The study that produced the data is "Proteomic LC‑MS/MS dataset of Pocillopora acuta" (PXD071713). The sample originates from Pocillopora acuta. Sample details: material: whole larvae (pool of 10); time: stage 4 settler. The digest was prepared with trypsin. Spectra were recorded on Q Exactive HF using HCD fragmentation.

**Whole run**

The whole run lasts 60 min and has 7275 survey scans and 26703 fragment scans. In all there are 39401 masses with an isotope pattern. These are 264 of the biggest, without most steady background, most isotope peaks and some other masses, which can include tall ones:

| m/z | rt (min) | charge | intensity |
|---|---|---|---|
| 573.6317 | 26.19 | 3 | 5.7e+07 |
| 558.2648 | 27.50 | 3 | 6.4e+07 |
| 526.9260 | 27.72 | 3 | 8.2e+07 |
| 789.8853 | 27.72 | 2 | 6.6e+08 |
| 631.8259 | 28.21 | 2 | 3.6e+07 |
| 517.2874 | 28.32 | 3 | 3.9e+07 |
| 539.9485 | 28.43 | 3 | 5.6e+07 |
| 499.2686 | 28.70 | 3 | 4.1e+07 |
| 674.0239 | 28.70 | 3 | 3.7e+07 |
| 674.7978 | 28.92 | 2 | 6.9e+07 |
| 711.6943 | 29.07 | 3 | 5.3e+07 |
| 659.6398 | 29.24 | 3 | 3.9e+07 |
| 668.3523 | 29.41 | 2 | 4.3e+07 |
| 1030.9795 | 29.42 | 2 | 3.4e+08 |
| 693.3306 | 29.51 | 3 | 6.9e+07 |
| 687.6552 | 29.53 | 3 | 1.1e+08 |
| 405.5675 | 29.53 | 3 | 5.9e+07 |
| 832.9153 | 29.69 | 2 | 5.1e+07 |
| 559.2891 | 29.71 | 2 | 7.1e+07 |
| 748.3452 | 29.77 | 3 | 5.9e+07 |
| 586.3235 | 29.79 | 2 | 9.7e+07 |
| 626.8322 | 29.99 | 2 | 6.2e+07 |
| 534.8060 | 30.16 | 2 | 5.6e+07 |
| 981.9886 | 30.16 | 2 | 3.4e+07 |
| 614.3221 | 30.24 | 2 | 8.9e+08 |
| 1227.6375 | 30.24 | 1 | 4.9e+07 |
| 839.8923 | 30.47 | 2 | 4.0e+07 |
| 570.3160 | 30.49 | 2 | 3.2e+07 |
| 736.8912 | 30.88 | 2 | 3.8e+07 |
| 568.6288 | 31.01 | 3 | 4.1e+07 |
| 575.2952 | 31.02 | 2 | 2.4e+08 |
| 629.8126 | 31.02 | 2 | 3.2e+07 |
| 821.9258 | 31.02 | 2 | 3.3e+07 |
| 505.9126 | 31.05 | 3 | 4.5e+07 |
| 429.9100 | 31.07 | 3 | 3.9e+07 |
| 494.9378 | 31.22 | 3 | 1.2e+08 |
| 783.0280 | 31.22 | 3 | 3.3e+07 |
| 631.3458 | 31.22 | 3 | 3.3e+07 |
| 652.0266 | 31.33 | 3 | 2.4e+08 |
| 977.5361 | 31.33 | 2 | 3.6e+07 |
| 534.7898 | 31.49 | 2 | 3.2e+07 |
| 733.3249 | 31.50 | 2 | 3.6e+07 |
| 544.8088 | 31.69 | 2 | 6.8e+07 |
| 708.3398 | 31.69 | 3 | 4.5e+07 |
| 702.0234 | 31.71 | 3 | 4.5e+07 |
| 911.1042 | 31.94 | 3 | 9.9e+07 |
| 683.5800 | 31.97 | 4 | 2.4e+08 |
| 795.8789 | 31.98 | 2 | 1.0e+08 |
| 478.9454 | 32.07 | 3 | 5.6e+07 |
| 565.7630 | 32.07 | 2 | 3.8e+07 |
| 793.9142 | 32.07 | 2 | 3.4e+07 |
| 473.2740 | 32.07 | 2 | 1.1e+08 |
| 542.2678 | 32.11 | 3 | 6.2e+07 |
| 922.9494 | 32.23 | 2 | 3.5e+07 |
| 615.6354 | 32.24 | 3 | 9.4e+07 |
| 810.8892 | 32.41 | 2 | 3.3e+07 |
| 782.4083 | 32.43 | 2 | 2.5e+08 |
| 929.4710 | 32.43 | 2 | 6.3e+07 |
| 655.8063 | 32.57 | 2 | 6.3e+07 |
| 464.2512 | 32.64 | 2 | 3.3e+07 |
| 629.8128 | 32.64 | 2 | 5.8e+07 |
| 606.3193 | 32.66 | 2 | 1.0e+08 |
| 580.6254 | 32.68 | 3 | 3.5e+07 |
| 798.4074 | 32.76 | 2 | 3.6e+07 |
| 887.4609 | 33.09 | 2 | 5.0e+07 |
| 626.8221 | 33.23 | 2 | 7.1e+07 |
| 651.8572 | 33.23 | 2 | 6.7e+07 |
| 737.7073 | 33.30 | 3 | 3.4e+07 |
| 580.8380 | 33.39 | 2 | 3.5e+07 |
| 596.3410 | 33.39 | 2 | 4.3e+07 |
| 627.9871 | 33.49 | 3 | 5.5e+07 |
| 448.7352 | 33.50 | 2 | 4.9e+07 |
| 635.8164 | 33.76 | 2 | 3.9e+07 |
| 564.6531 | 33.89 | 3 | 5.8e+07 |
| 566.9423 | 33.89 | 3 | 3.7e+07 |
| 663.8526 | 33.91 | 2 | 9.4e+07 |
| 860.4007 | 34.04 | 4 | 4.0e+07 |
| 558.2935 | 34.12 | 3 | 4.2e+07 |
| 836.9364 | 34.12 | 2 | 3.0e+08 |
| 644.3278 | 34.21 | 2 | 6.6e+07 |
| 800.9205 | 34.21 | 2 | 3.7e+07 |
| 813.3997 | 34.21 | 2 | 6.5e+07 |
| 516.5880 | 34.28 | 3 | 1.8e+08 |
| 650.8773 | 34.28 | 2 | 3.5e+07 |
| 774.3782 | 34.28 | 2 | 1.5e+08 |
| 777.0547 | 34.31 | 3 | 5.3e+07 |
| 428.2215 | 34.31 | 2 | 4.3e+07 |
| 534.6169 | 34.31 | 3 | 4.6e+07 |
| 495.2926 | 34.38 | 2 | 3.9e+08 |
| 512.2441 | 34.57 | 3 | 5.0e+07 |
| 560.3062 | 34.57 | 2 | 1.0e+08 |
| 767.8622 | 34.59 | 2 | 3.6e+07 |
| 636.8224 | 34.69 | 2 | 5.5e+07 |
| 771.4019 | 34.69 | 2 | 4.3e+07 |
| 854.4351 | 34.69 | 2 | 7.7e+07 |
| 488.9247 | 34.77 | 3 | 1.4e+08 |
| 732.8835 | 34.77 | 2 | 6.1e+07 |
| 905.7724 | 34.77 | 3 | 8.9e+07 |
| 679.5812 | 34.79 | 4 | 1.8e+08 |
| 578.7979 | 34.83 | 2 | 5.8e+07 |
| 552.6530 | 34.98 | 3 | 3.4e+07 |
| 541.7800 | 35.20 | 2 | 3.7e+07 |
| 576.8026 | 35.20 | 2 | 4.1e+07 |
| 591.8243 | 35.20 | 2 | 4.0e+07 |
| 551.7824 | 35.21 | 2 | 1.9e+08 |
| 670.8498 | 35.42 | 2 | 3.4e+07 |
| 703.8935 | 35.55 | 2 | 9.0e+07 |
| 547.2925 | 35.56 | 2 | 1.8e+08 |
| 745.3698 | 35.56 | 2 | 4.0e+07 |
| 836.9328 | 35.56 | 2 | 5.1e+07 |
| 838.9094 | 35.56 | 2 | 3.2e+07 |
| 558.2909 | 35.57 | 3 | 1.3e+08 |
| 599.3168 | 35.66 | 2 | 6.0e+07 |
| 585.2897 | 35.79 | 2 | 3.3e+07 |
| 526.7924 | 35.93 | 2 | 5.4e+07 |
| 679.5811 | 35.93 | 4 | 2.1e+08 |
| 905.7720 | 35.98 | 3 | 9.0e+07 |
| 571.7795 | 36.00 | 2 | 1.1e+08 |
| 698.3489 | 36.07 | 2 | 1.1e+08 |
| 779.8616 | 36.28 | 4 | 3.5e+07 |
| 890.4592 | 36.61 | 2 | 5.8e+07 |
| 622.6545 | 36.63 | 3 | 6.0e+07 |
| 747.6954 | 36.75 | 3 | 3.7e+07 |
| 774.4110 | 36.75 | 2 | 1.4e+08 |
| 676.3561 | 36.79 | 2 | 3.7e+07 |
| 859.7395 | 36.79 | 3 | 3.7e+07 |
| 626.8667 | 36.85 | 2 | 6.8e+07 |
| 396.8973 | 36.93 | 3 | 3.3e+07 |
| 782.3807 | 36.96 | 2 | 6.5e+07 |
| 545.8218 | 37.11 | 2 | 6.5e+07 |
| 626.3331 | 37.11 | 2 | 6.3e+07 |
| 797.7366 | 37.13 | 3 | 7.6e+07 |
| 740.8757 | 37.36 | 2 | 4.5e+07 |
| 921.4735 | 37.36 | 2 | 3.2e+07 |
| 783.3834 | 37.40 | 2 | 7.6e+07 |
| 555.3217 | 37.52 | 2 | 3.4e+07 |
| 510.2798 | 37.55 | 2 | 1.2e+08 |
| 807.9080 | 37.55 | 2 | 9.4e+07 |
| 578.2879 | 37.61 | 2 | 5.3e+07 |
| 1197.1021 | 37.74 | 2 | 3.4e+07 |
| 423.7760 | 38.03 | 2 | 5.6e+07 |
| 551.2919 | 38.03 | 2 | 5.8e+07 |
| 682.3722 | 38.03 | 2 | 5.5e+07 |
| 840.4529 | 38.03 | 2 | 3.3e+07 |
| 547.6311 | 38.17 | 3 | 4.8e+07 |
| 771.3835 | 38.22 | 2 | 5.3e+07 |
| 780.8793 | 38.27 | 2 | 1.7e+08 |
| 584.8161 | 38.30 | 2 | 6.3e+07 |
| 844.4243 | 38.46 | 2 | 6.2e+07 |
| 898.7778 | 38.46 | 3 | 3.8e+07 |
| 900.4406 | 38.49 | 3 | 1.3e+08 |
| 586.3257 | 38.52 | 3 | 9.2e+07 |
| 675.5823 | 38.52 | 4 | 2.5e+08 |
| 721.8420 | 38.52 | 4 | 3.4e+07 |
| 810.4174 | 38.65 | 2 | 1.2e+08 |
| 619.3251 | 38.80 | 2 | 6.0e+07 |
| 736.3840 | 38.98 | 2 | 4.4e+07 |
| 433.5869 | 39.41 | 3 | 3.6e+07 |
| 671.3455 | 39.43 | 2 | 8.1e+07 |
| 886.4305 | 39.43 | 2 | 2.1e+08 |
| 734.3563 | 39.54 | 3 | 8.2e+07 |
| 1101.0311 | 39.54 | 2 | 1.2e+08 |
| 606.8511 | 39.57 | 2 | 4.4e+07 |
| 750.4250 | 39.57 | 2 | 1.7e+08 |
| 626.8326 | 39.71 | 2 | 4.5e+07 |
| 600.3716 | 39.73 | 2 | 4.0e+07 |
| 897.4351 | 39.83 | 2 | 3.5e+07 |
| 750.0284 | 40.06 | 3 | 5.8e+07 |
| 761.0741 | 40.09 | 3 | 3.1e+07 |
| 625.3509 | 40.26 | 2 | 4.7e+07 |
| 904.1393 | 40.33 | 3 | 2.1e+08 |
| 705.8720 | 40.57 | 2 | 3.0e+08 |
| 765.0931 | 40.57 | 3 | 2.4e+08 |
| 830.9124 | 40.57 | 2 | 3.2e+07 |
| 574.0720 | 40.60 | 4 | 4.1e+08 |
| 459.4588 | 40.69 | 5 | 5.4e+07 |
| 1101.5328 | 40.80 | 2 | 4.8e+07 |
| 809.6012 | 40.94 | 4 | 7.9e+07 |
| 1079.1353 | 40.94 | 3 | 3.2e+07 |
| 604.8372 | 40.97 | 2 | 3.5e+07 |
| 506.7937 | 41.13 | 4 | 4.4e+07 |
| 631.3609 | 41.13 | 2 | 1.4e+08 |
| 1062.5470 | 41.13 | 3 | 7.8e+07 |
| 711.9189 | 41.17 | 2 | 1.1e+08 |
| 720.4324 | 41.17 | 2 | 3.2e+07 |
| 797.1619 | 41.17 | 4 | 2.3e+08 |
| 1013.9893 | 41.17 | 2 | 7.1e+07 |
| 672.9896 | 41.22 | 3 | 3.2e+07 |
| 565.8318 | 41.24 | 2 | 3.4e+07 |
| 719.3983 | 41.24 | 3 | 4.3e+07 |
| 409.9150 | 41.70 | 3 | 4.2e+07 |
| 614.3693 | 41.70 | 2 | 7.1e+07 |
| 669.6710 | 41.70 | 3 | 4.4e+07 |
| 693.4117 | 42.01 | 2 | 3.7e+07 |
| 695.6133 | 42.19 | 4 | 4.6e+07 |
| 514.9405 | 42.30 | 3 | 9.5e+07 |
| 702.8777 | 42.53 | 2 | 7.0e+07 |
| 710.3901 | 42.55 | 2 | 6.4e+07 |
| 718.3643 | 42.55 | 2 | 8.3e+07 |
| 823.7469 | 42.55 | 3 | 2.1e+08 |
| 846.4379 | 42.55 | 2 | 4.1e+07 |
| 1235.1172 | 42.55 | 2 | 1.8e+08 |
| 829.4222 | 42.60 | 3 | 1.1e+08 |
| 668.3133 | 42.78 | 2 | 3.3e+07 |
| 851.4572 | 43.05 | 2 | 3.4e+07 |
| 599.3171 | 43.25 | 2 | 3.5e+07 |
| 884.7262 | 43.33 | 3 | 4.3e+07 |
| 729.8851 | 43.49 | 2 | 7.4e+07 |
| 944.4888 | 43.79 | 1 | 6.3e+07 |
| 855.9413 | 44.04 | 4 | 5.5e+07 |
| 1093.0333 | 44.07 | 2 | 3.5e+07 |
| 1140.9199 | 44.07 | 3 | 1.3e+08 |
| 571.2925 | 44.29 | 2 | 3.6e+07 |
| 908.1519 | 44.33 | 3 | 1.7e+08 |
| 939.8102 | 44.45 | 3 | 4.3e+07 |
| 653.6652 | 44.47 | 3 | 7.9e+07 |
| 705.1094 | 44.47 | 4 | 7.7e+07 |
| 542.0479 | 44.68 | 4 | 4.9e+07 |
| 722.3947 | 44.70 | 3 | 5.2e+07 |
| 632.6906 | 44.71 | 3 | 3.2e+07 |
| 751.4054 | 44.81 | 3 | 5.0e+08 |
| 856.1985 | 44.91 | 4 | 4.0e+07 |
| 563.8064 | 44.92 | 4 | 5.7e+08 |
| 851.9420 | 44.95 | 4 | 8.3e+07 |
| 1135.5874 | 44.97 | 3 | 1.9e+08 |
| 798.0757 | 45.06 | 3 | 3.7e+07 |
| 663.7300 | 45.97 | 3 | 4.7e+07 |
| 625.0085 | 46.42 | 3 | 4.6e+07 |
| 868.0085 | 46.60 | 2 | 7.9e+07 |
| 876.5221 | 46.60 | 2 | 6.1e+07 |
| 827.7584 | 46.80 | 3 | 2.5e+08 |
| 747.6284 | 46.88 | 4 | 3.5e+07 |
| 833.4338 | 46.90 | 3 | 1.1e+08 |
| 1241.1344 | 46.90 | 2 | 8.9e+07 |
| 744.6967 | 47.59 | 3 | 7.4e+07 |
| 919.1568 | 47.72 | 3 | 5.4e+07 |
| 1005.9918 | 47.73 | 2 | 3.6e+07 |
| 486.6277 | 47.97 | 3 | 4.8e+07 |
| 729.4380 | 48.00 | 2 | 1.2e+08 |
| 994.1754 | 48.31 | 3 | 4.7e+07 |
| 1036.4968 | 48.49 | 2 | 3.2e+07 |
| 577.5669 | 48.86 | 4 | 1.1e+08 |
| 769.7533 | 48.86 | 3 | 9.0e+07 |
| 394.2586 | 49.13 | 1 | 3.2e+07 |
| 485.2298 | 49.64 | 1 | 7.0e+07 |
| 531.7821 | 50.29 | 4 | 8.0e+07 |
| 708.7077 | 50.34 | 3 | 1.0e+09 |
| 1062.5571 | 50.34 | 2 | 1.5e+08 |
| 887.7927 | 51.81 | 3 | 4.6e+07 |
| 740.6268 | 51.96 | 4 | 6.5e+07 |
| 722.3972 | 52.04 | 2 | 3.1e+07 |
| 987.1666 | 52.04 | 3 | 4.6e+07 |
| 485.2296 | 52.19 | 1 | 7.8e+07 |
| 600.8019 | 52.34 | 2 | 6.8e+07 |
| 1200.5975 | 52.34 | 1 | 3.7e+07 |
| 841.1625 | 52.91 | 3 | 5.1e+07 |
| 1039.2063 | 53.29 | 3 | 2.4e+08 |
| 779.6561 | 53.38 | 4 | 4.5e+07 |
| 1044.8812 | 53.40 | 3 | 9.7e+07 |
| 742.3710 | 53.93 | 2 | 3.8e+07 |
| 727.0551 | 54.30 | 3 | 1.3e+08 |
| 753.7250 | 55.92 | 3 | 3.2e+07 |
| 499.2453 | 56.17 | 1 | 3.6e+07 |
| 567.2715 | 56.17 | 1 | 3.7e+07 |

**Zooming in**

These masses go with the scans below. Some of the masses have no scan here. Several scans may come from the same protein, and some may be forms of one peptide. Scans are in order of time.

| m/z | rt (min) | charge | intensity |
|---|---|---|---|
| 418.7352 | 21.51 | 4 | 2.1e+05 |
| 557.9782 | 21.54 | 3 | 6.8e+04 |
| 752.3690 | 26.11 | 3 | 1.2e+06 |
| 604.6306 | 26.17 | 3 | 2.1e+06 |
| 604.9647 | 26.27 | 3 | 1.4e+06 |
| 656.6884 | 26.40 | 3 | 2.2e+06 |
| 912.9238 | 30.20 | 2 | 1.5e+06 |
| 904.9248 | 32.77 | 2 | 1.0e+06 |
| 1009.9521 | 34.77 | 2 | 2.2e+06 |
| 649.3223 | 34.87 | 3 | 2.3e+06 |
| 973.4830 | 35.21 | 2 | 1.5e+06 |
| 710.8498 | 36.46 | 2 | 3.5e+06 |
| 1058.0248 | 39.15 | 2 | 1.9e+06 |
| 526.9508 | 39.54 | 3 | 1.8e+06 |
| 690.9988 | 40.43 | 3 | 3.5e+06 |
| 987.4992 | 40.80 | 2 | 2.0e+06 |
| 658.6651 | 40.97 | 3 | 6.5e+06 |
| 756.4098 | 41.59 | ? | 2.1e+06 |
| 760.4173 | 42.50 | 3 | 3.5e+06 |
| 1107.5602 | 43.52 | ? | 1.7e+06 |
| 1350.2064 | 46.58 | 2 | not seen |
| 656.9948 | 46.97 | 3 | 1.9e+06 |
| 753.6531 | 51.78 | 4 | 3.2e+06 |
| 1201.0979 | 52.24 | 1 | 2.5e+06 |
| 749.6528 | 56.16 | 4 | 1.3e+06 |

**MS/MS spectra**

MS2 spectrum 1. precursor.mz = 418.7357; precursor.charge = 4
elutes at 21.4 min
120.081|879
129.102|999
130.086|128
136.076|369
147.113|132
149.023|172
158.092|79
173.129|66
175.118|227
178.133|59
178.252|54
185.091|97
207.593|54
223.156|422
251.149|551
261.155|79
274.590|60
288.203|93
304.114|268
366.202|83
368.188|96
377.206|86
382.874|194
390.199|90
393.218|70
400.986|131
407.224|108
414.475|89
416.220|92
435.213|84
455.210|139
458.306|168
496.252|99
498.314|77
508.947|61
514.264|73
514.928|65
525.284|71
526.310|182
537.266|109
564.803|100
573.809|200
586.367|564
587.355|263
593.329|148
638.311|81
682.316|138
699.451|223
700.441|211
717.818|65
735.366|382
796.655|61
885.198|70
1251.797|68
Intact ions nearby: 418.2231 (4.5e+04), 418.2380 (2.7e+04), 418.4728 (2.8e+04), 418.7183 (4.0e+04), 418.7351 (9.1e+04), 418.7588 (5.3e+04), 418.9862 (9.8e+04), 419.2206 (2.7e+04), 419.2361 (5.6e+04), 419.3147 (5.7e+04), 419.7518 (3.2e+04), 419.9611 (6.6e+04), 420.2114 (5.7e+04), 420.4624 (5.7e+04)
Possible sequences:
  FKLHPSVKPTFEGGK [99%]
Ion assignments: 120.081 Imm-F, 129.102 y1-H2O, 130.086 y1-NH3, 147.113 y1, 261.155 y3, 368.188 y7++, 382.874 y11+++, 390.199 y4, 414.475 prec-NH3++++, 508.947 y14+++, 525.284 y10++, 526.310 b4, 537.266 y5, 564.803 y11-H2O++, 573.809 y11++, 638.311 y6, 735.366 y7

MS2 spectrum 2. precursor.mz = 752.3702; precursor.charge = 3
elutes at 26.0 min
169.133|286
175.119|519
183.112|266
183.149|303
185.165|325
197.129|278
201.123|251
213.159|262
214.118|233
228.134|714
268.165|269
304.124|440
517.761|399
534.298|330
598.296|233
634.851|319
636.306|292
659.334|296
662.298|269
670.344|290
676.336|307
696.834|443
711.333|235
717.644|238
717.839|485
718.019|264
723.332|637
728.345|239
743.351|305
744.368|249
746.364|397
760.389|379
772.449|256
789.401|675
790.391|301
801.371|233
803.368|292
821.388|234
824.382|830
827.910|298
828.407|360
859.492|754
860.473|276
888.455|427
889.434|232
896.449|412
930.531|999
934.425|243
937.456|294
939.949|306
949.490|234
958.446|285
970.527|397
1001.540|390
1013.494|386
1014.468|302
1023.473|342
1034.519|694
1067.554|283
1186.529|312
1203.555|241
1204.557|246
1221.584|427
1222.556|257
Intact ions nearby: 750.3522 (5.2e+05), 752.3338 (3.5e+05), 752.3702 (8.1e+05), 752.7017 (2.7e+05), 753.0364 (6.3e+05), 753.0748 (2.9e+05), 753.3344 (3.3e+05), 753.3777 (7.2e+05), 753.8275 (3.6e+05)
Possible sequences:
  KLTLSASASC(cam)DSPLTSQDVM(ox)K [90%]
Ion assignments: 517.761 y9++, 636.306 y5, 659.334 y6-CH4SO, 723.332 y6, 746.364 prec-H2O+++, 760.389 y7-CH4SO, 772.449 b8, 824.382 y7, 859.492 b9, 937.456 y8, 1034.519 y9, 1203.555 b12-H2O, 1204.557 b12-NH3, 1221.584 b12

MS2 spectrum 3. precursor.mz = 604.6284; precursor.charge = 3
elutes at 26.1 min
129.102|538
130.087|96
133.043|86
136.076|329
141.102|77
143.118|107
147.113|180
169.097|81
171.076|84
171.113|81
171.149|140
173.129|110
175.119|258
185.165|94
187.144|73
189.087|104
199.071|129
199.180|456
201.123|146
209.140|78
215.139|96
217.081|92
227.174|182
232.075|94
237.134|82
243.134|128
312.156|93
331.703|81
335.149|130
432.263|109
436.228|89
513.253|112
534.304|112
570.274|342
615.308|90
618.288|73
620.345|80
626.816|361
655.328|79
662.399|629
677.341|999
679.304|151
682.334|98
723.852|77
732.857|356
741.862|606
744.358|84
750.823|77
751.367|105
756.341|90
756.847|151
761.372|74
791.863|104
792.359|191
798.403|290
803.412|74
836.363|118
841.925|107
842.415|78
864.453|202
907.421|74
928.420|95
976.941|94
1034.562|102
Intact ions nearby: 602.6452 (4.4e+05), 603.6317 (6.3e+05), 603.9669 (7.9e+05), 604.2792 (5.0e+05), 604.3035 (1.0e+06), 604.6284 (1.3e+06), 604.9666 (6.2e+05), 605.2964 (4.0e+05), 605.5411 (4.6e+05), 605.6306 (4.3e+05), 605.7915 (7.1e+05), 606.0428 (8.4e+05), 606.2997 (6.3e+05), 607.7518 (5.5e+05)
Possible sequences:
  ESLETLNTYAEETRR [99%]
Ion assignments: 136.076 Imm-Y, 173.129 internal SL-CO, 175.119 y1, 187.144 internal TL-CO, 189.087 a2, 199.071 b2-H2O, 201.123 internal SL, 215.139 internal TL, 217.081 b2, 243.134 internal LE, 312.156 b3-H2O, 432.263 y3, 513.253 y8++, 570.274 y9++, 626.816 y10++, 655.328 b6-H2O, 677.341 y11++, 732.857 y12-H2O++, 741.862 y12++, 744.358 y6-NH3, 798.403 y13++, 841.925 y14++, 907.421 y7-NH3

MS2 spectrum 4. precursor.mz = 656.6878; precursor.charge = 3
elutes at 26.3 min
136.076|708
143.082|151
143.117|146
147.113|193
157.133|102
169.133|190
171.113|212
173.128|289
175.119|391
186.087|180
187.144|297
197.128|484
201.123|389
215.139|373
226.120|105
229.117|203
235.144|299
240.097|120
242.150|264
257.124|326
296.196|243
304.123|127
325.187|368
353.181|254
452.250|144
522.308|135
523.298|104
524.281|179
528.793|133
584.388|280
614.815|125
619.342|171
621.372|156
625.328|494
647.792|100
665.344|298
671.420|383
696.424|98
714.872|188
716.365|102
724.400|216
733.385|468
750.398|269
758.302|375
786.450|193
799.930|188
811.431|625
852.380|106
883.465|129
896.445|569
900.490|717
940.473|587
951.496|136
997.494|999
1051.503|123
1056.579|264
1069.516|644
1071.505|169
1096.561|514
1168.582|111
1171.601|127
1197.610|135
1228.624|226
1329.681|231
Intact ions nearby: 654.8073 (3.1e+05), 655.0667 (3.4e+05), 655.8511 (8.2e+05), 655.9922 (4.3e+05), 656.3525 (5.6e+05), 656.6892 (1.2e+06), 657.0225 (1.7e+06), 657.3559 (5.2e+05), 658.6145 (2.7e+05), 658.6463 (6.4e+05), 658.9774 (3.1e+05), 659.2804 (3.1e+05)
Possible sequences:
  QGAIVAVTGDGVNDSPALKR [99%]
Ion assignments: 175.119 y1, 186.087 b2, 240.097 b3-NH3, 242.150 internal GAI, 257.124 b3, 353.181 b4-NH3, 452.250 b5-NH3, 522.308 b6-H2O, 528.793 y10++, 584.388 y5, 614.815 y12++, 621.372 b7-H2O, 665.344 y13++, 671.420 y6, 714.872 y14++, 750.398 y15++, 786.450 y7, 799.930 y16++, 883.465 y8-NH3, 900.490 y8, 951.496 b11-H2O, 1056.579 y10, 1171.601 y11, 1228.624 y12, 1329.681 y13

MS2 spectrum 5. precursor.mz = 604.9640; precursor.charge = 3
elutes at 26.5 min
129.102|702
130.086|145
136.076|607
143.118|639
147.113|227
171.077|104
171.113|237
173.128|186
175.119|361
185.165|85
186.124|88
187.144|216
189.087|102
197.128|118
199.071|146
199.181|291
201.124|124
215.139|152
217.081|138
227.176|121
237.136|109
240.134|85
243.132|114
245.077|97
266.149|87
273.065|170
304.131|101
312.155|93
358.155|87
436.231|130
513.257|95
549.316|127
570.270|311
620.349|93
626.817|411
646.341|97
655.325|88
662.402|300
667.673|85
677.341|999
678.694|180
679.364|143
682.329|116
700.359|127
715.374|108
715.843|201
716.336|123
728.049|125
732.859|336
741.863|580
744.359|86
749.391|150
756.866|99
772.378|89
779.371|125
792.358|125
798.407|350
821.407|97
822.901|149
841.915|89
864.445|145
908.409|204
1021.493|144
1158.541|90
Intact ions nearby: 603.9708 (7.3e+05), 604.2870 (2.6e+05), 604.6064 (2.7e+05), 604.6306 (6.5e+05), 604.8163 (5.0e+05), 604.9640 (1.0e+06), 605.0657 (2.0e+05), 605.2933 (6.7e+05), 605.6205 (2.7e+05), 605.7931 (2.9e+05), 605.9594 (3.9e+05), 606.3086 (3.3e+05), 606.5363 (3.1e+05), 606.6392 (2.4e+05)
Possible sequences:
  ESLETLNTYAEETRR picked at isotope +1 [99%]
Ion assignments: 136.076 Imm-Y, 175.119 y1, 189.087 a2, 199.071 b2-H2O, 217.081 b2, 312.155 b3-H2O, 513.257 y8++, 570.270 y9++, 626.817 y10++, 655.325 b6-H2O, 677.341 y11++, 732.859 y12-H2O++, 741.863 y12++, 744.359 y6-NH3, 798.407 y13++, 841.915 y14++

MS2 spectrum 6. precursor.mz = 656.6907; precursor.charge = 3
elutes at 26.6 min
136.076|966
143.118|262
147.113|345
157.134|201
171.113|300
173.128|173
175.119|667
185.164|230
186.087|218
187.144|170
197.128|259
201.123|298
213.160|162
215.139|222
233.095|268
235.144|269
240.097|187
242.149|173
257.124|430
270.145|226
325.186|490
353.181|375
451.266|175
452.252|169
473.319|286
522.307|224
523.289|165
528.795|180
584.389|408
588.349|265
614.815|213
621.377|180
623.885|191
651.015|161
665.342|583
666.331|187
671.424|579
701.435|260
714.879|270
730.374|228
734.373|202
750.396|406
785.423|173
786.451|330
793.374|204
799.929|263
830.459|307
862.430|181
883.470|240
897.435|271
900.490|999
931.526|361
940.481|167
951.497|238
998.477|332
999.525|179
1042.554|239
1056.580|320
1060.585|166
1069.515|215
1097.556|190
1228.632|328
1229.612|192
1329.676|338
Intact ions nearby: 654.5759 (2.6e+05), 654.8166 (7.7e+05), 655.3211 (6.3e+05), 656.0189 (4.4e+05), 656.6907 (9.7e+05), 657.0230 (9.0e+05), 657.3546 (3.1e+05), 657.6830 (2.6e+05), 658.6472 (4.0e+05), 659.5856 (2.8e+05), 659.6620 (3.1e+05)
Same precursor as scan 4 and at about the same time. Shared peaks include that scan's y10++, y12, y12++, y13, y13++, y14++, y15++ and y16++.
Possible sequences:
  QGAIVAVTGDGVNDSPALKR [99%]
Ion assignments: 143.118 internal VA-CO, 171.113 internal VA, 173.128 internal VT-CO, 175.119 y1, 185.164 internal IV-CO, 186.087 b2, 201.123 internal VT, 213.160 internal IV, 240.097 b3-NH3, 242.149 internal GAI, 257.124 b3, 353.181 b4-NH3, 451.266 b5-H2O, 452.252 b5-NH3, 522.307 b6-H2O, 523.289 b6-NH3, 528.795 y10++, 584.389 y5, 614.815 y12++, 621.377 b7-H2O, 651.015 prec-NH3+++, 665.342 y13++, 671.424 y6, 714.879 y14++, 750.396 y15++, 786.451 y7, 799.929 y16++, 883.470 y8-NH3, 900.490 y8, 951.497 b11-H2O, 1056.580 y10, 1228.632 y12, 1329.676 y13
Likely co-fragmented peptide: LKSDTM(ox)TLQTEIDGLKR, 3+, precursor 655.68. Ions: 473.319 y4, 588.349 y5, 701.435 y6, 793.374 b7, 931.526 y8

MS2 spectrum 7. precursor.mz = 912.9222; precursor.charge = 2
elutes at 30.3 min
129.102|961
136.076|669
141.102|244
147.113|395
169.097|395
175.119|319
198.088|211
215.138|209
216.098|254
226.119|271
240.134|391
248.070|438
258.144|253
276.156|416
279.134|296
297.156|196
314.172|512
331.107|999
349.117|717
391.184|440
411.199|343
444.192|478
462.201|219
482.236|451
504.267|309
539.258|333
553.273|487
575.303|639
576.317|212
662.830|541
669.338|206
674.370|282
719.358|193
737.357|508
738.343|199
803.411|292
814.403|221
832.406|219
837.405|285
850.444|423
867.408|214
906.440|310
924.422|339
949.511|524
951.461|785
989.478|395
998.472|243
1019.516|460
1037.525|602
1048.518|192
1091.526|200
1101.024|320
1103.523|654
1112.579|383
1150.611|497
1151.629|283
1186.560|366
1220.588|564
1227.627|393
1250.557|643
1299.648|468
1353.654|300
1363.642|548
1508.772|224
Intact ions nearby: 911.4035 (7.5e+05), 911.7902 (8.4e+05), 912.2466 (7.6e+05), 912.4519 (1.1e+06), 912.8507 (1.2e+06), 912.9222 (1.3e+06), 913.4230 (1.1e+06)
Possible sequences:
  C(cam)STILM(ox)NGEEVALDEK [99%]
Ion assignments: 129.102 y1-H2O, 147.113 y1, 248.070 b2, 258.144 y2-H2O, 276.156 y2, 331.107 b3-H2O, 349.117 b3, 391.184 y3, 444.192 b4-H2O, 462.201 b4, 504.267 y4, 575.303 y5, 674.370 y6, 803.411 y7, 989.478 y9, 1103.523 y10, 1186.560 y11-CH4SO, 1299.648 y12-CH4SO, 1363.642 y12

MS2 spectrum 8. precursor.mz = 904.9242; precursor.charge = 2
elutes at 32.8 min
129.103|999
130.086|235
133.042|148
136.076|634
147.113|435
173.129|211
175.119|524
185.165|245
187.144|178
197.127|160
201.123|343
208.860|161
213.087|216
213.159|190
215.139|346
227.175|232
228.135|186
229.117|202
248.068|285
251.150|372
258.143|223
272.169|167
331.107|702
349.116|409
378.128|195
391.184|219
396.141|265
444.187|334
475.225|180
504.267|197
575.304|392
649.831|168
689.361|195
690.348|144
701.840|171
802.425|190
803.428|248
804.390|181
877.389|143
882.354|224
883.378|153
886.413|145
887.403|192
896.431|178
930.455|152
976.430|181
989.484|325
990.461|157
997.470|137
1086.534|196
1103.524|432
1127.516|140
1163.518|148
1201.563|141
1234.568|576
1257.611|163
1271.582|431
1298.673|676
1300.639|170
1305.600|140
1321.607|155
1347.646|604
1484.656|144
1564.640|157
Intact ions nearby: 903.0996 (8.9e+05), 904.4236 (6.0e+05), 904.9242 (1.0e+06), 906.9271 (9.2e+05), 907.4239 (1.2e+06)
Against scan 7, the neutral mass is about 16.00 Da lighter. Recurring here: scan 7's b3, y1, y3, y4, y5, y7, y9 and y10. Shifted by that mass: scan 7's y12 to 1347.646.
Possible sequences:
  C(cam)STILMNGEEVALDEK [99%]
Ion assignments: 129.103 y1-H2O, 130.086 y1-NH3, 133.042 a1, 147.113 y1, 248.068 b2, 258.143 y2-H2O, 331.107 b3-H2O, 349.116 b3, 391.184 y3, 444.187 b4-H2O, 504.267 y4, 575.304 y5, 803.428 y7, 877.389 b8, 989.484 y9, 1103.524 y10, 1234.568 b11, 1305.600 b12, 1347.646 y12

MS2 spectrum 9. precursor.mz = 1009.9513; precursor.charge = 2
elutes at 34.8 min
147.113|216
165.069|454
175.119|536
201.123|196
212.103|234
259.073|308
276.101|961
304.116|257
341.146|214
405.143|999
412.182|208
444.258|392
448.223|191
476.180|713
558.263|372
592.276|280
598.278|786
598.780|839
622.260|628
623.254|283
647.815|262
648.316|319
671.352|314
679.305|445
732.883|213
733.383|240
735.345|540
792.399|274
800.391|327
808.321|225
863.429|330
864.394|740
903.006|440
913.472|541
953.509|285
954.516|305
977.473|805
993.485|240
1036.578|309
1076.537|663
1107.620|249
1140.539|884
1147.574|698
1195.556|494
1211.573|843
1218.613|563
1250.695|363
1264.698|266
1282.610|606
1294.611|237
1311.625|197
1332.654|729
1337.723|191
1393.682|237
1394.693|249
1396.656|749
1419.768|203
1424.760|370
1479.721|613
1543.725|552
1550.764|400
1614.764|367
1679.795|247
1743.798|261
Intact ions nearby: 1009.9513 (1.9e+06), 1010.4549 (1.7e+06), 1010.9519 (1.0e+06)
Possible sequences:
  M(ox)QEAFNAAYLELGGM(ox)GER [99%]
Ion assignments: 175.119 y1, 212.103 b2-CH4SO, 259.073 b2-NH3, 276.101 b2, 341.146 b3-CH4SO, 405.143 b3, 412.182 b4-CH4SO, 476.180 b4, 558.263 y6-CH4SO, 622.260 y6, 623.254 b5, 671.352 y7-CH4SO, 735.345 y7, 800.391 y8-CH4SO, 808.321 b7, 864.394 y8, 913.472 y9-CH4SO, 977.473 y9, 1076.537 y10-CH4SO, 1140.539 y10, 1147.574 y11-CH4SO, 1211.573 y11, 1218.613 y12-CH4SO, 1282.610 y12, 1332.654 y13-CH4SO, 1396.656 y13, 1479.721 y14-CH4SO, 1543.725 y14, 1550.764 y15-CH4SO, 1614.764 y15, 1679.795 y16-CH4SO, 1743.798 y16

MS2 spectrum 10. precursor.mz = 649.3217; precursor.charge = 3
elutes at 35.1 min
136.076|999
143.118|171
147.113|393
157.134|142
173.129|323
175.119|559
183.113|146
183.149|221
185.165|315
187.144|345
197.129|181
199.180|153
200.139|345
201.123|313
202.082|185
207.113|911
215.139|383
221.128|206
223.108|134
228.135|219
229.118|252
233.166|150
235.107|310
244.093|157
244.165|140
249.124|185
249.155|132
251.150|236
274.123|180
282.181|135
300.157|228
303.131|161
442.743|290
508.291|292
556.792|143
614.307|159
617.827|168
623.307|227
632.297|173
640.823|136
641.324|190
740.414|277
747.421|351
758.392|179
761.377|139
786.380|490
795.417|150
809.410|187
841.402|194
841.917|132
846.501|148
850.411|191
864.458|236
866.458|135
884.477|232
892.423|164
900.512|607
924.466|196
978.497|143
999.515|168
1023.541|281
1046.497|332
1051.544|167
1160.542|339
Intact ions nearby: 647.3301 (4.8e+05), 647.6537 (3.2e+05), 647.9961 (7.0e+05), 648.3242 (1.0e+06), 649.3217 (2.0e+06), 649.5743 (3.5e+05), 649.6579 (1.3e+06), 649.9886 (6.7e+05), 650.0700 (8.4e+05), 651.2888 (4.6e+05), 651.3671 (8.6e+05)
Possible sequences:
  SFITTHVNPYYDSFVR [90%]
Ion assignments: 136.076 Imm-Y, 175.119 y1, 207.113 a2, 235.107 b2, 508.291 y4, 623.307 y5, 786.380 y6, 1046.497 y8, 1160.542 y9

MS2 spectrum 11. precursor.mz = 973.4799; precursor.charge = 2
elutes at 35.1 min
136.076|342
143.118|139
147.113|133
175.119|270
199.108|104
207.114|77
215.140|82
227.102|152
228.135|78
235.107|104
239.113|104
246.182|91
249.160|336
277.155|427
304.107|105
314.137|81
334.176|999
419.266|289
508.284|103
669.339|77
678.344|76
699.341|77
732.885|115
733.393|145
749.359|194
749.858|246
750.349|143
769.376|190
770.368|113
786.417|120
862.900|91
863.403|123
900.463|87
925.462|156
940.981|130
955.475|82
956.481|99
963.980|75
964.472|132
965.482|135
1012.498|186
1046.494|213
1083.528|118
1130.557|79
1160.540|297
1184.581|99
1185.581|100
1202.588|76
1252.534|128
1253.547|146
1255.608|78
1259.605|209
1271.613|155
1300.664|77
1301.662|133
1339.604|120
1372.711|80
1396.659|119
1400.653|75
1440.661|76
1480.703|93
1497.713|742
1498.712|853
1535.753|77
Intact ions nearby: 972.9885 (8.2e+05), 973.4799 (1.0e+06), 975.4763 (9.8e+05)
Same neutral mass as scan 10, at another charge and at about the same time. Shared peaks include scan 10's b2, y1, y4, y8 and y9.
Possible sequences:
  SFITTHVNPYYDSFVR [99%]
Ion assignments: 136.076 Imm-Y, 175.119 y1, 207.114 a2, 235.107 b2, 508.284 y4, 669.339 b6-H2O, 749.359 y12++, 749.858 y12++ isotope, 786.417 b7, 900.463 b8, 964.472 prec-H2O++, 1046.494 y8, 1160.540 y9, 1259.605 y10, 1396.659 y11, 1480.703 y12-NH3, 1497.713 y12, 1498.712 y12 isotope
Likely co-fragmented peptide: LYGIPESTASGVSSFSDVK, 2+, precursor 972.48. Ions: 147.113 y1, 246.182 y2, 277.155 b2, 334.176 b3, 769.376 y7, 925.462 y9, 1012.498 y10, 1083.528 y11, 1184.581 y12, 1271.613 y13, 1400.653 y14

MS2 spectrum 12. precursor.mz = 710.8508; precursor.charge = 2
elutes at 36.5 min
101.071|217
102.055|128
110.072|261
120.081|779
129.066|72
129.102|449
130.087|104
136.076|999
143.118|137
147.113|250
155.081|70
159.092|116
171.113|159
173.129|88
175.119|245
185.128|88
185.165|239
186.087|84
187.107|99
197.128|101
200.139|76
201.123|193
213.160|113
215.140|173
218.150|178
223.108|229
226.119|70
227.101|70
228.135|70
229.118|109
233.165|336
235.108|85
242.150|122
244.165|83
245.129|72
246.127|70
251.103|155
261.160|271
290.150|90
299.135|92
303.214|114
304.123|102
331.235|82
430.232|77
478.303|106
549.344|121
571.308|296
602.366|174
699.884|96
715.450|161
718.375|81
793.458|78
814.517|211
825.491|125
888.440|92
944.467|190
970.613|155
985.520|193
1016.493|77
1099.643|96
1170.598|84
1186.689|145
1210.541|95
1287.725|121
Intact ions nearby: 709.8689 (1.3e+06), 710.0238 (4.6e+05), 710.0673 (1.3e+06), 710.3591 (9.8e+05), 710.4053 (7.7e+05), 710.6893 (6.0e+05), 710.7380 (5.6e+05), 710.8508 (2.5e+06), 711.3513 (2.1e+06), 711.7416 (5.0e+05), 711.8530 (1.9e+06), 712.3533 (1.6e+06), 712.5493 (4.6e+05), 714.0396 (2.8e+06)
Possible sequences:
  YSGQC(cam)LYAFIAK [99%]
Ion assignments: 101.071 Imm-Q, 120.081 Imm-F, 129.102 y1-H2O, 130.087 y1-NH3, 136.076 Imm-Y, 147.113 y1, 200.139 y2-H2O, 201.123 y2-NH3, 218.150 y2, 223.108 a2, 251.103 b2, 331.235 y3, 478.303 y4, 549.344 y5, 825.491 y7, 985.520 y8, 1170.598 y10

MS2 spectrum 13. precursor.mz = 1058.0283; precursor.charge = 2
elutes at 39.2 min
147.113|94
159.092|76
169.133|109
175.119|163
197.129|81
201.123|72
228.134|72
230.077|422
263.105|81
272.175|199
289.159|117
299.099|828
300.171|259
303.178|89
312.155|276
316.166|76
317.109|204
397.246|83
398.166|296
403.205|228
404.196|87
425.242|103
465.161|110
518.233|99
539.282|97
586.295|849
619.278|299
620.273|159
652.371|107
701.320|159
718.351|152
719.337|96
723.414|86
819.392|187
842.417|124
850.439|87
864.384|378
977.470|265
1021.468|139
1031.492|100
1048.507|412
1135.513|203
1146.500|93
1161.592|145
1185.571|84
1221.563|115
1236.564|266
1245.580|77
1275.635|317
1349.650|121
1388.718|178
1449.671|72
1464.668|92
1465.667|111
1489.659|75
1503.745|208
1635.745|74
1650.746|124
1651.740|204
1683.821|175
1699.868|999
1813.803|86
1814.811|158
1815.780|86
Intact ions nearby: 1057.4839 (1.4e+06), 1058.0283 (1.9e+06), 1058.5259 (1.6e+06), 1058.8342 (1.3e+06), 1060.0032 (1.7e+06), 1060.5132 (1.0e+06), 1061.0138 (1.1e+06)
Possible sequences:
  NDSVPVDINLAIYDGPEQR [90%]
Ion assignments: 169.133 internal VP-CO, 175.119 y1, 197.129 internal VP, 228.134 internal IN, 230.077 b2, 299.099 b3-H2O, 303.178 y2, 312.155 internal PVD, 317.109 b3, 398.166 b4-H2O, 425.242 internal PVDI, 539.282 internal PVDIN, 586.295 y5, 652.371 internal PVDINL, 701.320 y6, 850.439 y15++, 864.384 y7, 977.470 y8, 1048.507 y9, 1161.592 y10, 1275.635 y11, 1388.718 y12, 1503.745 y13, 1683.821 b16, 1699.868 y15

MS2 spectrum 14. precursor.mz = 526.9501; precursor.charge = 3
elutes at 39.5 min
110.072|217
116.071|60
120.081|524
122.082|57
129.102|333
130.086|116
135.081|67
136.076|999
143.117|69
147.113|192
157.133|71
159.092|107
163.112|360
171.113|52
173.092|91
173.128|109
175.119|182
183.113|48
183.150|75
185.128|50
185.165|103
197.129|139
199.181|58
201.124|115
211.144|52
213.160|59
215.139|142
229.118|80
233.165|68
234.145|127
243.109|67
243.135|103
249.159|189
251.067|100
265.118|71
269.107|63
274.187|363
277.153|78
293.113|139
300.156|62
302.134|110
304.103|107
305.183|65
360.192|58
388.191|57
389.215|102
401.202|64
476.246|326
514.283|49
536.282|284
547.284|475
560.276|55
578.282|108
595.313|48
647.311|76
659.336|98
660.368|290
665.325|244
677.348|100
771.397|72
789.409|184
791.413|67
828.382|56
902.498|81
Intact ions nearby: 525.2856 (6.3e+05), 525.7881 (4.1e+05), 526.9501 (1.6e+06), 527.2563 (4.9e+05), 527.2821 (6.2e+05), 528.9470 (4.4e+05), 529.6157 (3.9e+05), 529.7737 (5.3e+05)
Possible sequences: no reliable match

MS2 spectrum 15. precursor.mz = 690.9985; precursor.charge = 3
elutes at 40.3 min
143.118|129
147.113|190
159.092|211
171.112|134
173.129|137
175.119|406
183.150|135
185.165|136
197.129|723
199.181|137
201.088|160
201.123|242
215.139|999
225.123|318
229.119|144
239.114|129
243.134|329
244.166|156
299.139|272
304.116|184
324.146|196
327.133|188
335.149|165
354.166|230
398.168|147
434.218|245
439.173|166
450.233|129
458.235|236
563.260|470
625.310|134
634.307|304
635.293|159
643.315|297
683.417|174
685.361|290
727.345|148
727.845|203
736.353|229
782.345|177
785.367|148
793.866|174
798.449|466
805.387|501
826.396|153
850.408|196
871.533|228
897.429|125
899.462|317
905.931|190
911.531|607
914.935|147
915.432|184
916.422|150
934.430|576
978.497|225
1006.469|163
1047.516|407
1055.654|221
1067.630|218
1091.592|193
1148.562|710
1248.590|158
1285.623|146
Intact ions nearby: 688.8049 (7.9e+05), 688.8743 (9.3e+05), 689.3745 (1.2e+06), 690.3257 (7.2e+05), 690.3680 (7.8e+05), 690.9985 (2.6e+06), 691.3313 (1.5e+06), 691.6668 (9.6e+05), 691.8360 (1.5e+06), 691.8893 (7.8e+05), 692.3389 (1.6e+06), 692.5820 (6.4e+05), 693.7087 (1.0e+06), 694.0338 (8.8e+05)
Possible sequences:
  ELEIDWHTIELEEVC(cam)R [99%]
Ion assignments: 159.092 Imm-W, 175.119 y1, 201.123 internal ID-CO, 215.139 a2, 225.123 b2-H2O, 229.119 internal ID, 239.114 internal HT, 243.134 b2, 324.146 internal WH, 335.149 y2, 354.166 b3-H2O, 434.218 y3, 439.173 internal DWH, 563.260 y4, 634.307 y10-H2O++, 643.315 y10++, 727.345 y11-H2O++, 727.845 y11-NH3++, 736.353 y11++, 793.866 y12++, 805.387 y6, 850.408 y13++, 905.931 y14-H2O++, 914.935 y14++, 915.432 y14++ isotope, 916.422 y7-H2O, 934.430 y7, 1006.469 b8-H2O, 1047.516 y8, 1148.562 y9, 1248.590 b10-H2O, 1285.623 y10

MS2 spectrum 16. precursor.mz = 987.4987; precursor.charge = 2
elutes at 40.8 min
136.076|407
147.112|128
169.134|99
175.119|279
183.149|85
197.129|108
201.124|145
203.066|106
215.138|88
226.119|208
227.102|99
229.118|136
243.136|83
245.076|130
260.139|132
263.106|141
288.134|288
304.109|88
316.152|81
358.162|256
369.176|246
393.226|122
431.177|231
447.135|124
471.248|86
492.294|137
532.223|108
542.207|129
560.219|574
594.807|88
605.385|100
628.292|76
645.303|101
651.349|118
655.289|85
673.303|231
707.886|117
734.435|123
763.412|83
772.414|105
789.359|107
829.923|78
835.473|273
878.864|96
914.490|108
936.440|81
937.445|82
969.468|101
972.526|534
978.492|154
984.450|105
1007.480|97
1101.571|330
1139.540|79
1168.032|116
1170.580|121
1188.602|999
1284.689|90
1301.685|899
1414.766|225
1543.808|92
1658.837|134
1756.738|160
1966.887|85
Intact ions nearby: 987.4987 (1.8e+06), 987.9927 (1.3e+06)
Possible sequences:
  SDIDEILSEHTEIVFAR [99%]
Ion assignments: 175.119 y1, 201.124 internal LS, 203.066 b2, 215.138 internal EI-CO, 229.118 internal DI, 243.136 internal EI, 245.076 internal DE, 316.152 b3, 358.162 internal IDE, 393.226 y3, 431.177 b4, 471.248 internal IDEI, 492.294 y4, 532.223 a5, 542.207 b5-H2O, 560.219 b5, 594.807 y10++, 605.385 y5, 651.349 y11++, 655.289 b6-H2O, 673.303 b6, 707.886 y12++, 763.412 y13-H2O++, 772.414 y13++, 829.923 y14++, 835.473 y7, 972.526 y8, 978.492 prec-H2O++, 984.450 b9-H2O, 1101.571 y9, 1139.540 b10, 1170.580 y10-H2O, 1188.602 y10, 1301.685 y11, 1414.766 y12, 1543.808 y13, 1658.837 y14

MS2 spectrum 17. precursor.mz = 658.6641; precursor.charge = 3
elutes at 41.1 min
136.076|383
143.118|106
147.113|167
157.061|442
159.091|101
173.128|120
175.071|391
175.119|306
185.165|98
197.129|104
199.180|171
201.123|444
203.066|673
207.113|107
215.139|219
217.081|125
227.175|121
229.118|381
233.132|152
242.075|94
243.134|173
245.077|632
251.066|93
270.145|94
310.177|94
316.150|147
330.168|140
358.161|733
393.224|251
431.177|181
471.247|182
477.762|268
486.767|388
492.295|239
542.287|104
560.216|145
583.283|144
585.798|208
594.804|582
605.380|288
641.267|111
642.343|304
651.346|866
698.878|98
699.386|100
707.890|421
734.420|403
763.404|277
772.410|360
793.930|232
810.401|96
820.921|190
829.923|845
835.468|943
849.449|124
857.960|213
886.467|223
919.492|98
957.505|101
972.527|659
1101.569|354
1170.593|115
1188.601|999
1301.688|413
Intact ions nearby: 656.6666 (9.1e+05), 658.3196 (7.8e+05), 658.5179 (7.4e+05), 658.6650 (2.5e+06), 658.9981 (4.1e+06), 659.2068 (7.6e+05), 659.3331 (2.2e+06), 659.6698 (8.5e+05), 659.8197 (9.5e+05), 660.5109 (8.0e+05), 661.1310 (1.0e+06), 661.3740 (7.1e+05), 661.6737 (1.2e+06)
Same neutral mass as scan 16, in a different charge state and at about the same time. The peaks in common include scan 16's y9, y10, y10++, y11, y11++, y12++, y13++ and y14++.
Possible sequences:
  SDIDEILSEHTEIVFAR [99%]
Ion assignments: 173.128 internal LS-CO, 175.071 a2, 175.119 y1, 199.180 internal IL-CO, 201.123 internal LS, 203.066 b2, 215.139 internal EI-CO, 217.081 internal SE, 227.175 internal IL, 229.118 internal DI, 243.134 internal EI, 245.077 internal DE, 316.150 b3, 330.168 internal LSE, 358.161 internal IDE, 393.224 y3, 431.177 b4, 471.247 internal IDEI, 477.762 y8-H2O++, 486.767 y8++, 492.295 y4, 542.287 y9-H2O++, 560.216 b5, 585.798 y10-H2O++, 594.804 y10++, 605.380 y5, 642.343 y11-H2O++, 651.346 y11++, 698.878 y12-H2O++, 699.386 y12-H2O++ isotope, 707.890 y12++, 734.420 y6, 763.404 y13-H2O++, 772.410 y13++, 820.921 y14-H2O++, 829.923 y14++, 835.468 y7, 886.467 y15++, 972.527 y8, 1101.569 y9, 1170.593 y10-H2O, 1188.601 y10, 1301.688 y11

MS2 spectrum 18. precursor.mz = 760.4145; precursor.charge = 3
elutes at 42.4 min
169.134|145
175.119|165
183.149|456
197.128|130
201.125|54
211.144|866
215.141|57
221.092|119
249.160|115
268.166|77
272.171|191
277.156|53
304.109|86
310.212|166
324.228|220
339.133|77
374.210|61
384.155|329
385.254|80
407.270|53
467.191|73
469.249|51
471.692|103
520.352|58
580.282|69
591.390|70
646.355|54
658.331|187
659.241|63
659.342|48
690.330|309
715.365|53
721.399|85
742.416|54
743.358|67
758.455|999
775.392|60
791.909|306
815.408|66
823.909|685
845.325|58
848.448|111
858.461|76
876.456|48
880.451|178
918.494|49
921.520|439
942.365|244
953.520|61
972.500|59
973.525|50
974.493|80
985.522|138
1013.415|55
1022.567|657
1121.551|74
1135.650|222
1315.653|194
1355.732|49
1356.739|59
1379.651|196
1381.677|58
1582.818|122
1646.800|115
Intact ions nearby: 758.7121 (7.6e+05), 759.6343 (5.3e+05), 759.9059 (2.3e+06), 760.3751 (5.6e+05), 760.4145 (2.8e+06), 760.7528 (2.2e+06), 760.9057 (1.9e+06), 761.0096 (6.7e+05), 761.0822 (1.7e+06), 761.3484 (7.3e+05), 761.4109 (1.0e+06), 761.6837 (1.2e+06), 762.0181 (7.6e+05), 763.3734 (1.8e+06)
Possible sequences:
  IPVPILPGLPM(ox)YNHGNYIVR [99%]
Ion assignments: 175.119 y1, 183.149 a2, 211.144 b2, 268.166 internal LPG, 310.212 b3, 324.228 internal PIL, 407.270 b4, 520.352 b5, 591.390 internal PILPGL, 658.331 y11-CH4SO++, 690.330 y11++, 721.399 y6, 791.909 y14-CH4SO++, 823.909 y14++, 848.448 y15-CH4SO++, 858.461 y7, 880.451 y15++, 953.520 y17-CH4SO++, 972.500 y8, 985.522 y17++, 1315.653 y11-CH4SO, 1379.651 y11, 1582.818 y14-CH4SO, 1646.800 y14
Likely co-fragmented peptide: YGYLTYPYLIPR, 2+, precursor 759.90. Ions: 221.092 b2, 272.171 y2, 384.155 b3, 385.254 y3, 758.455 y6, 921.520 y7, 1022.567 y8, 1135.650 y9, 1355.732 y11

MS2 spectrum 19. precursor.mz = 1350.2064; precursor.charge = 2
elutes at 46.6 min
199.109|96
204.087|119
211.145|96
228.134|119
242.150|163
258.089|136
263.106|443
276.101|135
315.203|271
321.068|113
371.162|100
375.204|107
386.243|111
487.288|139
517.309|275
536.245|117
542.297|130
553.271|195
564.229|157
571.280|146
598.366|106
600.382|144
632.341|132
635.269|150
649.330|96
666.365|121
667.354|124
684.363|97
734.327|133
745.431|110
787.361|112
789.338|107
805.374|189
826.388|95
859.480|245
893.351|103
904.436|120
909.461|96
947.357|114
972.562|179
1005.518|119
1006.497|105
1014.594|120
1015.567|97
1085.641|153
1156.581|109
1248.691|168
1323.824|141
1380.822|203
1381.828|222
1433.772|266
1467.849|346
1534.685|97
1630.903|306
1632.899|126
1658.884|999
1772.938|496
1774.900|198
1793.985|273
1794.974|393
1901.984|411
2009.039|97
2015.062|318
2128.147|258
Possible sequences:
  GNQATVLLENPQGQYLLNLDQLTR picked at isotope +1 [99%]
Ion assignments: 228.134 internal LN, 242.150 internal QL, 371.162 b4, 517.309 y4, 553.271 b6-H2O, 571.280 b6, 632.341 y5, 666.365 b7-H2O, 684.363 b7, 745.431 y6, 859.480 y7, 909.461 b9-NH3, 972.562 y8, 1085.641 y9, 1248.691 y10, 1433.772 y12, 1658.884 y14, 1772.938 y15, 1901.984 y16, 2015.062 y17, 2128.147 y18

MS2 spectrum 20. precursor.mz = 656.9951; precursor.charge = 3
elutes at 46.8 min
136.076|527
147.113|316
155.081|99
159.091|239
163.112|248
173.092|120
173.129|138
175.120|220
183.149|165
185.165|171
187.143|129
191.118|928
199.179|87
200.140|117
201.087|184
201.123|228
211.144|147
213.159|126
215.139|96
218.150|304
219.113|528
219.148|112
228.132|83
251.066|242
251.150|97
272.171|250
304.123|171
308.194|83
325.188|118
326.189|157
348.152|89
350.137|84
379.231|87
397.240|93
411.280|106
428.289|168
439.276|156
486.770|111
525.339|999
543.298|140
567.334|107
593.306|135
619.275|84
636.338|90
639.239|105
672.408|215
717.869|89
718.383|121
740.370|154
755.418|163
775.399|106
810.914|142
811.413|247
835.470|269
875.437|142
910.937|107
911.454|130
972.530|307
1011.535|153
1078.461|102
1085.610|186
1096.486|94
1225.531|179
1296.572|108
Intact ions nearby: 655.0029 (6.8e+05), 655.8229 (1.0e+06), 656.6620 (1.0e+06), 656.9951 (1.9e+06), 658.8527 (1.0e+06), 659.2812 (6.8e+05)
Possible sequences:
  FAEADYWLHYFPPLAK picked at isotope +1 [99%]
Ion assignments: 136.076 Imm-Y, 147.113 y1, 159.091 Imm-W, 173.092 internal AE-CO, 183.149 internal PL-CO, 191.118 a2, 200.140 y2-H2O, 201.087 internal AE, 201.123 y2-NH3, 211.144 internal PL, 218.150 y2, 219.113 b2, 251.150 internal LH, 308.194 internal PPL, 348.152 b3, 350.137 internal ADY, 428.289 y4, 486.770 y8++, 525.339 y5, 672.408 y6, 775.399 y12++, 810.914 y13++, 811.413 y13++ isotope, 835.470 y7, 875.437 y14++, 972.530 y8, 1085.610 y9, 1296.572 b10

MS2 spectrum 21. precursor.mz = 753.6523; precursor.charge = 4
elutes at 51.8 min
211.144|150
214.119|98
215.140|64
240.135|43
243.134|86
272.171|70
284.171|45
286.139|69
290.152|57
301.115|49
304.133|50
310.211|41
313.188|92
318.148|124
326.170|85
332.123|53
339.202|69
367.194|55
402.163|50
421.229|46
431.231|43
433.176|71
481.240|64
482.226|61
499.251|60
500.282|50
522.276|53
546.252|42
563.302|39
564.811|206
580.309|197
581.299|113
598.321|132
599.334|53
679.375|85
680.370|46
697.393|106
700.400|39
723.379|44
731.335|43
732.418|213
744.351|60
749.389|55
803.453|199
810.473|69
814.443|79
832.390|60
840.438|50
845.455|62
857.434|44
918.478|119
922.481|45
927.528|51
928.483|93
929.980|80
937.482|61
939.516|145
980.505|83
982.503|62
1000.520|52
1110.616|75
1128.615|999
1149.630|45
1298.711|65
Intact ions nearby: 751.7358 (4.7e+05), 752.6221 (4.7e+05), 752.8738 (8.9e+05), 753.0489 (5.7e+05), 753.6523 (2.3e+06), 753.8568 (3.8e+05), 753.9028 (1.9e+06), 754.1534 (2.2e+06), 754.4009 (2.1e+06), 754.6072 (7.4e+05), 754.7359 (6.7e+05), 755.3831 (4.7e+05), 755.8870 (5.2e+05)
Possible sequences:
  EGVVNVVLELTGQDIM(ox)GIPLDAPLTHHK [99%]
Ion assignments: 211.144 internal IP, 214.119 internal VN, 215.140 internal LT, 243.134 internal LE, 284.171 y2, 286.139 b3, 301.115 internal GQD, 313.188 internal VVN, 318.148 internal IM(ox)G, 326.170 internal PLD, 367.194 b4-H2O, 402.163 internal TGQD, 421.229 y3, 431.231 internal IM(ox)GI, 433.176 internal DIM(ox)G, 481.240 b5-H2O, 482.226 b5-NH3, 499.251 b5, 522.276 y4, 564.811 y10++, 580.309 b6-H2O, 581.299 b6-NH3, 598.321 b6, 679.375 b7-H2O, 680.370 b7-NH3, 697.393 b7, 723.379 y13++, 732.418 y6, 749.389 prec-NH3++++, 803.453 y7, 810.473 b8, 918.478 y8, 922.481 b9-NH3, 929.980 y17++, 939.516 b9, 980.505 y18++, 1110.616 y10-H2O, 1128.615 y10, 1298.711 y12

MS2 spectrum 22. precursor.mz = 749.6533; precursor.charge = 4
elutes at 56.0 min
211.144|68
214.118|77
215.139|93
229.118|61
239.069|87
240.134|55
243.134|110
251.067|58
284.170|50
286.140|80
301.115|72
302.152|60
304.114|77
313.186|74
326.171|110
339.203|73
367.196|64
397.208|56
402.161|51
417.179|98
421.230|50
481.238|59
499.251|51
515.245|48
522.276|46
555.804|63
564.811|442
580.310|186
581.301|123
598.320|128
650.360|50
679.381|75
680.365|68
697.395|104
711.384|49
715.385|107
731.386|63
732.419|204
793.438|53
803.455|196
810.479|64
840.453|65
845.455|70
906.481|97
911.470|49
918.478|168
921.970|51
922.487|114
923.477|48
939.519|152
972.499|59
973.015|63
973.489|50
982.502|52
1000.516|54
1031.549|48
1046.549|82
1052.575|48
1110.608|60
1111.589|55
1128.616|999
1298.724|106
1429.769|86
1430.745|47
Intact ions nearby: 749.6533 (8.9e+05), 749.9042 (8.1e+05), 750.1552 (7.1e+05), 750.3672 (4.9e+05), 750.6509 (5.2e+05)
Compared with scan 21, the neutral mass is about 16.00 Da lighter. The peaks in common include that scan's y3, y4, y6, y7, y8, y10, y10++ and y12. Moved by the same mass, divided by the ion's charge: scan 21's y13++ to 715.385, y17++ to 921.970, y18++ to 972.499.
Possible sequences:
  EGVVNVVLELTGQDIMGIPLDAPLTHHK [99%]
Ion assignments: 211.144 internal IP, 214.118 internal VN, 215.139 internal LT, 229.118 internal DI, 243.134 internal LE, 284.170 y2, 286.140 b3, 301.115 internal GQD, 302.152 internal IMG, 313.186 internal VVN, 326.171 internal PLD, 367.196 b4-H2O, 397.208 internal PLDA, 402.161 internal TGQD, 417.179 internal DIMG, 421.230 y3, 481.238 b5-H2O, 499.251 b5, 522.276 y4, 555.804 y10-H2O++, 564.811 y10++, 580.310 b6-H2O, 581.301 b6-NH3, 598.320 b6, 679.381 b7-H2O, 680.365 b7-NH3, 697.395 b7, 715.385 y13++, 732.419 y6, 793.438 b8-NH3, 803.455 y7, 810.479 b8, 918.478 y8, 921.970 y17++, 922.487 b9-NH3, 939.519 b9, 972.499 y18++, 1031.549 y9, 1110.608 y10-H2O, 1111.589 y10-NH3, 1128.616 y10, 1298.724 y12, 1429.769 y13

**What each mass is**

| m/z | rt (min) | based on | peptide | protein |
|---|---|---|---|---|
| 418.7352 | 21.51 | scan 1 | FKLHPSVKPTFEGGK | Electron transfer flavoprotein-ubiquinone oxidoreductase (A0A3M6UQF6) |
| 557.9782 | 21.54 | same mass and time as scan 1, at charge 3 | FKLHPSVKPTFEGGK | Electron transfer flavoprotein-ubiquinone oxidoreductase (A0A3M6UQF6) |
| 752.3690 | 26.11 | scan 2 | KLTLSASASC(cam)DSPLTSQDVM(ox)K | leucine--tRNA ligase (A0AAU9W3B4) |
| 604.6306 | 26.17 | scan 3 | ESLETLNTYAEETRR | leucine--tRNA ligase (A0AAU9W3B4) |
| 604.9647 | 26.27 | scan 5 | ESLETLNTYAEETRR picked at isotope +1 | leucine--tRNA ligase (A0AAU9W3B4) |
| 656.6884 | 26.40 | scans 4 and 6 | QGAIVAVTGDGVNDSPALKR | Sodium/potassium-transporting ATPase subunit alpha (A0AAU9XMG9) |
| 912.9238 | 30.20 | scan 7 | C(cam)STILM(ox)NGEEVALDEK | Sodium/potassium-transporting ATPase subunit alpha (A0AAU9XMG9) |
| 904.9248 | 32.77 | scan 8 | C(cam)STILMNGEEVALDEK | Sodium/potassium-transporting ATPase subunit alpha (A0AAU9XMG9) |
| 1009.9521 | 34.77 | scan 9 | M(ox)QEAFNAAYLELGGM(ox)GER | Sodium/potassium-transporting ATPase subunit alpha (A0AAU9XMG9) |
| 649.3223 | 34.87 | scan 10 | SFITTHVNPYYDSFVR | leucine--tRNA ligase (A0AAU9W3B4) |
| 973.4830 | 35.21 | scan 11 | SFITTHVNPYYDSFVR | leucine--tRNA ligase (A0AAU9W3B4) |
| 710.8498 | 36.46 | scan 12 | YSGQC(cam)LYAFIAK | leucine--tRNA ligase (A0AAU9W3B4) |
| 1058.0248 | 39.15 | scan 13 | NDSVPVDINLAIYDGPEQR | Electron transfer flavoprotein-ubiquinone oxidoreductase (A0A3M6UQF6) |
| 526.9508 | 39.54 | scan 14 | no label | - |
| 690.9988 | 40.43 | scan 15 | ELEIDWHTIELEEVC(cam)R | a variant or close relative of Sodium/potassium-transporting ATPase subunit alpha (A0AAU9XMG9) |
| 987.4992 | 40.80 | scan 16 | SDIDEILSEHTEIVFAR | Sodium/potassium-transporting ATPase subunit alpha (A0AAU9XMG9) |
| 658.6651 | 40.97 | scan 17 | SDIDEILSEHTEIVFAR | Sodium/potassium-transporting ATPase subunit alpha (A0AAU9XMG9) |
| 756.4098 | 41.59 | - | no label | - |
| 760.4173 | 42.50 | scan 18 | IPVPILPGLPM(ox)YNHGNYIVR | Electron transfer flavoprotein-ubiquinone oxidoreductase (A0A3M6UQF6) |
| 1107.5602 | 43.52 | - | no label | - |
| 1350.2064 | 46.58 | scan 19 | GNQATVLLENPQGQYLLNLDQLTR picked at isotope +1 | leucine--tRNA ligase (A0AAU9W3B4) |
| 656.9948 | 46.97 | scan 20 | FAEADYWLHYFPPLAK picked at isotope +1 | leucine--tRNA ligase (A0AAU9W3B4) |
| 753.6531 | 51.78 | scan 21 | EGVVNVVLELTGQDIM(ox)GIPLDAPLTHHK | leucine--tRNA ligase (A0AAU9W3B4) |
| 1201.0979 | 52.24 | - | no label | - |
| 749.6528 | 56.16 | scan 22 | EGVVNVVLELTGQDIMGIPLDAPLTHHK | leucine--tRNA ligase (A0AAU9W3B4) |

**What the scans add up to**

- Scans 1, 13 and 18: 3 peptides of Electron transfer flavoprotein-ubiquinone oxidoreductase (pdam_00009535, A0A3M6UQF6, Pocillopora damicornis). These scans cover residues 148-167, 313-327 and 511-529 of its 587 residues.
- Scans 2, 3, 5, 10, 11, 12, 19, 20, 21 and 22: 7 peptides of leucine--tRNA ligase (PMEA_00033677, A0AAU9W3B4, Pocillopora meandrina). These scans cover residues 105-120, 135-150, 275-302, 477-491, 1435-1458 and 1470-1502 of its 1503 residues.
- Scans 4, 6, 7, 8, 9, 15, 16 and 17: 5 peptides of Sodium/potassium-transporting ATPase subunit alpha (PMEA_00024700, A0AAU9XMG9, Pocillopora meandrina) or of its close relatives.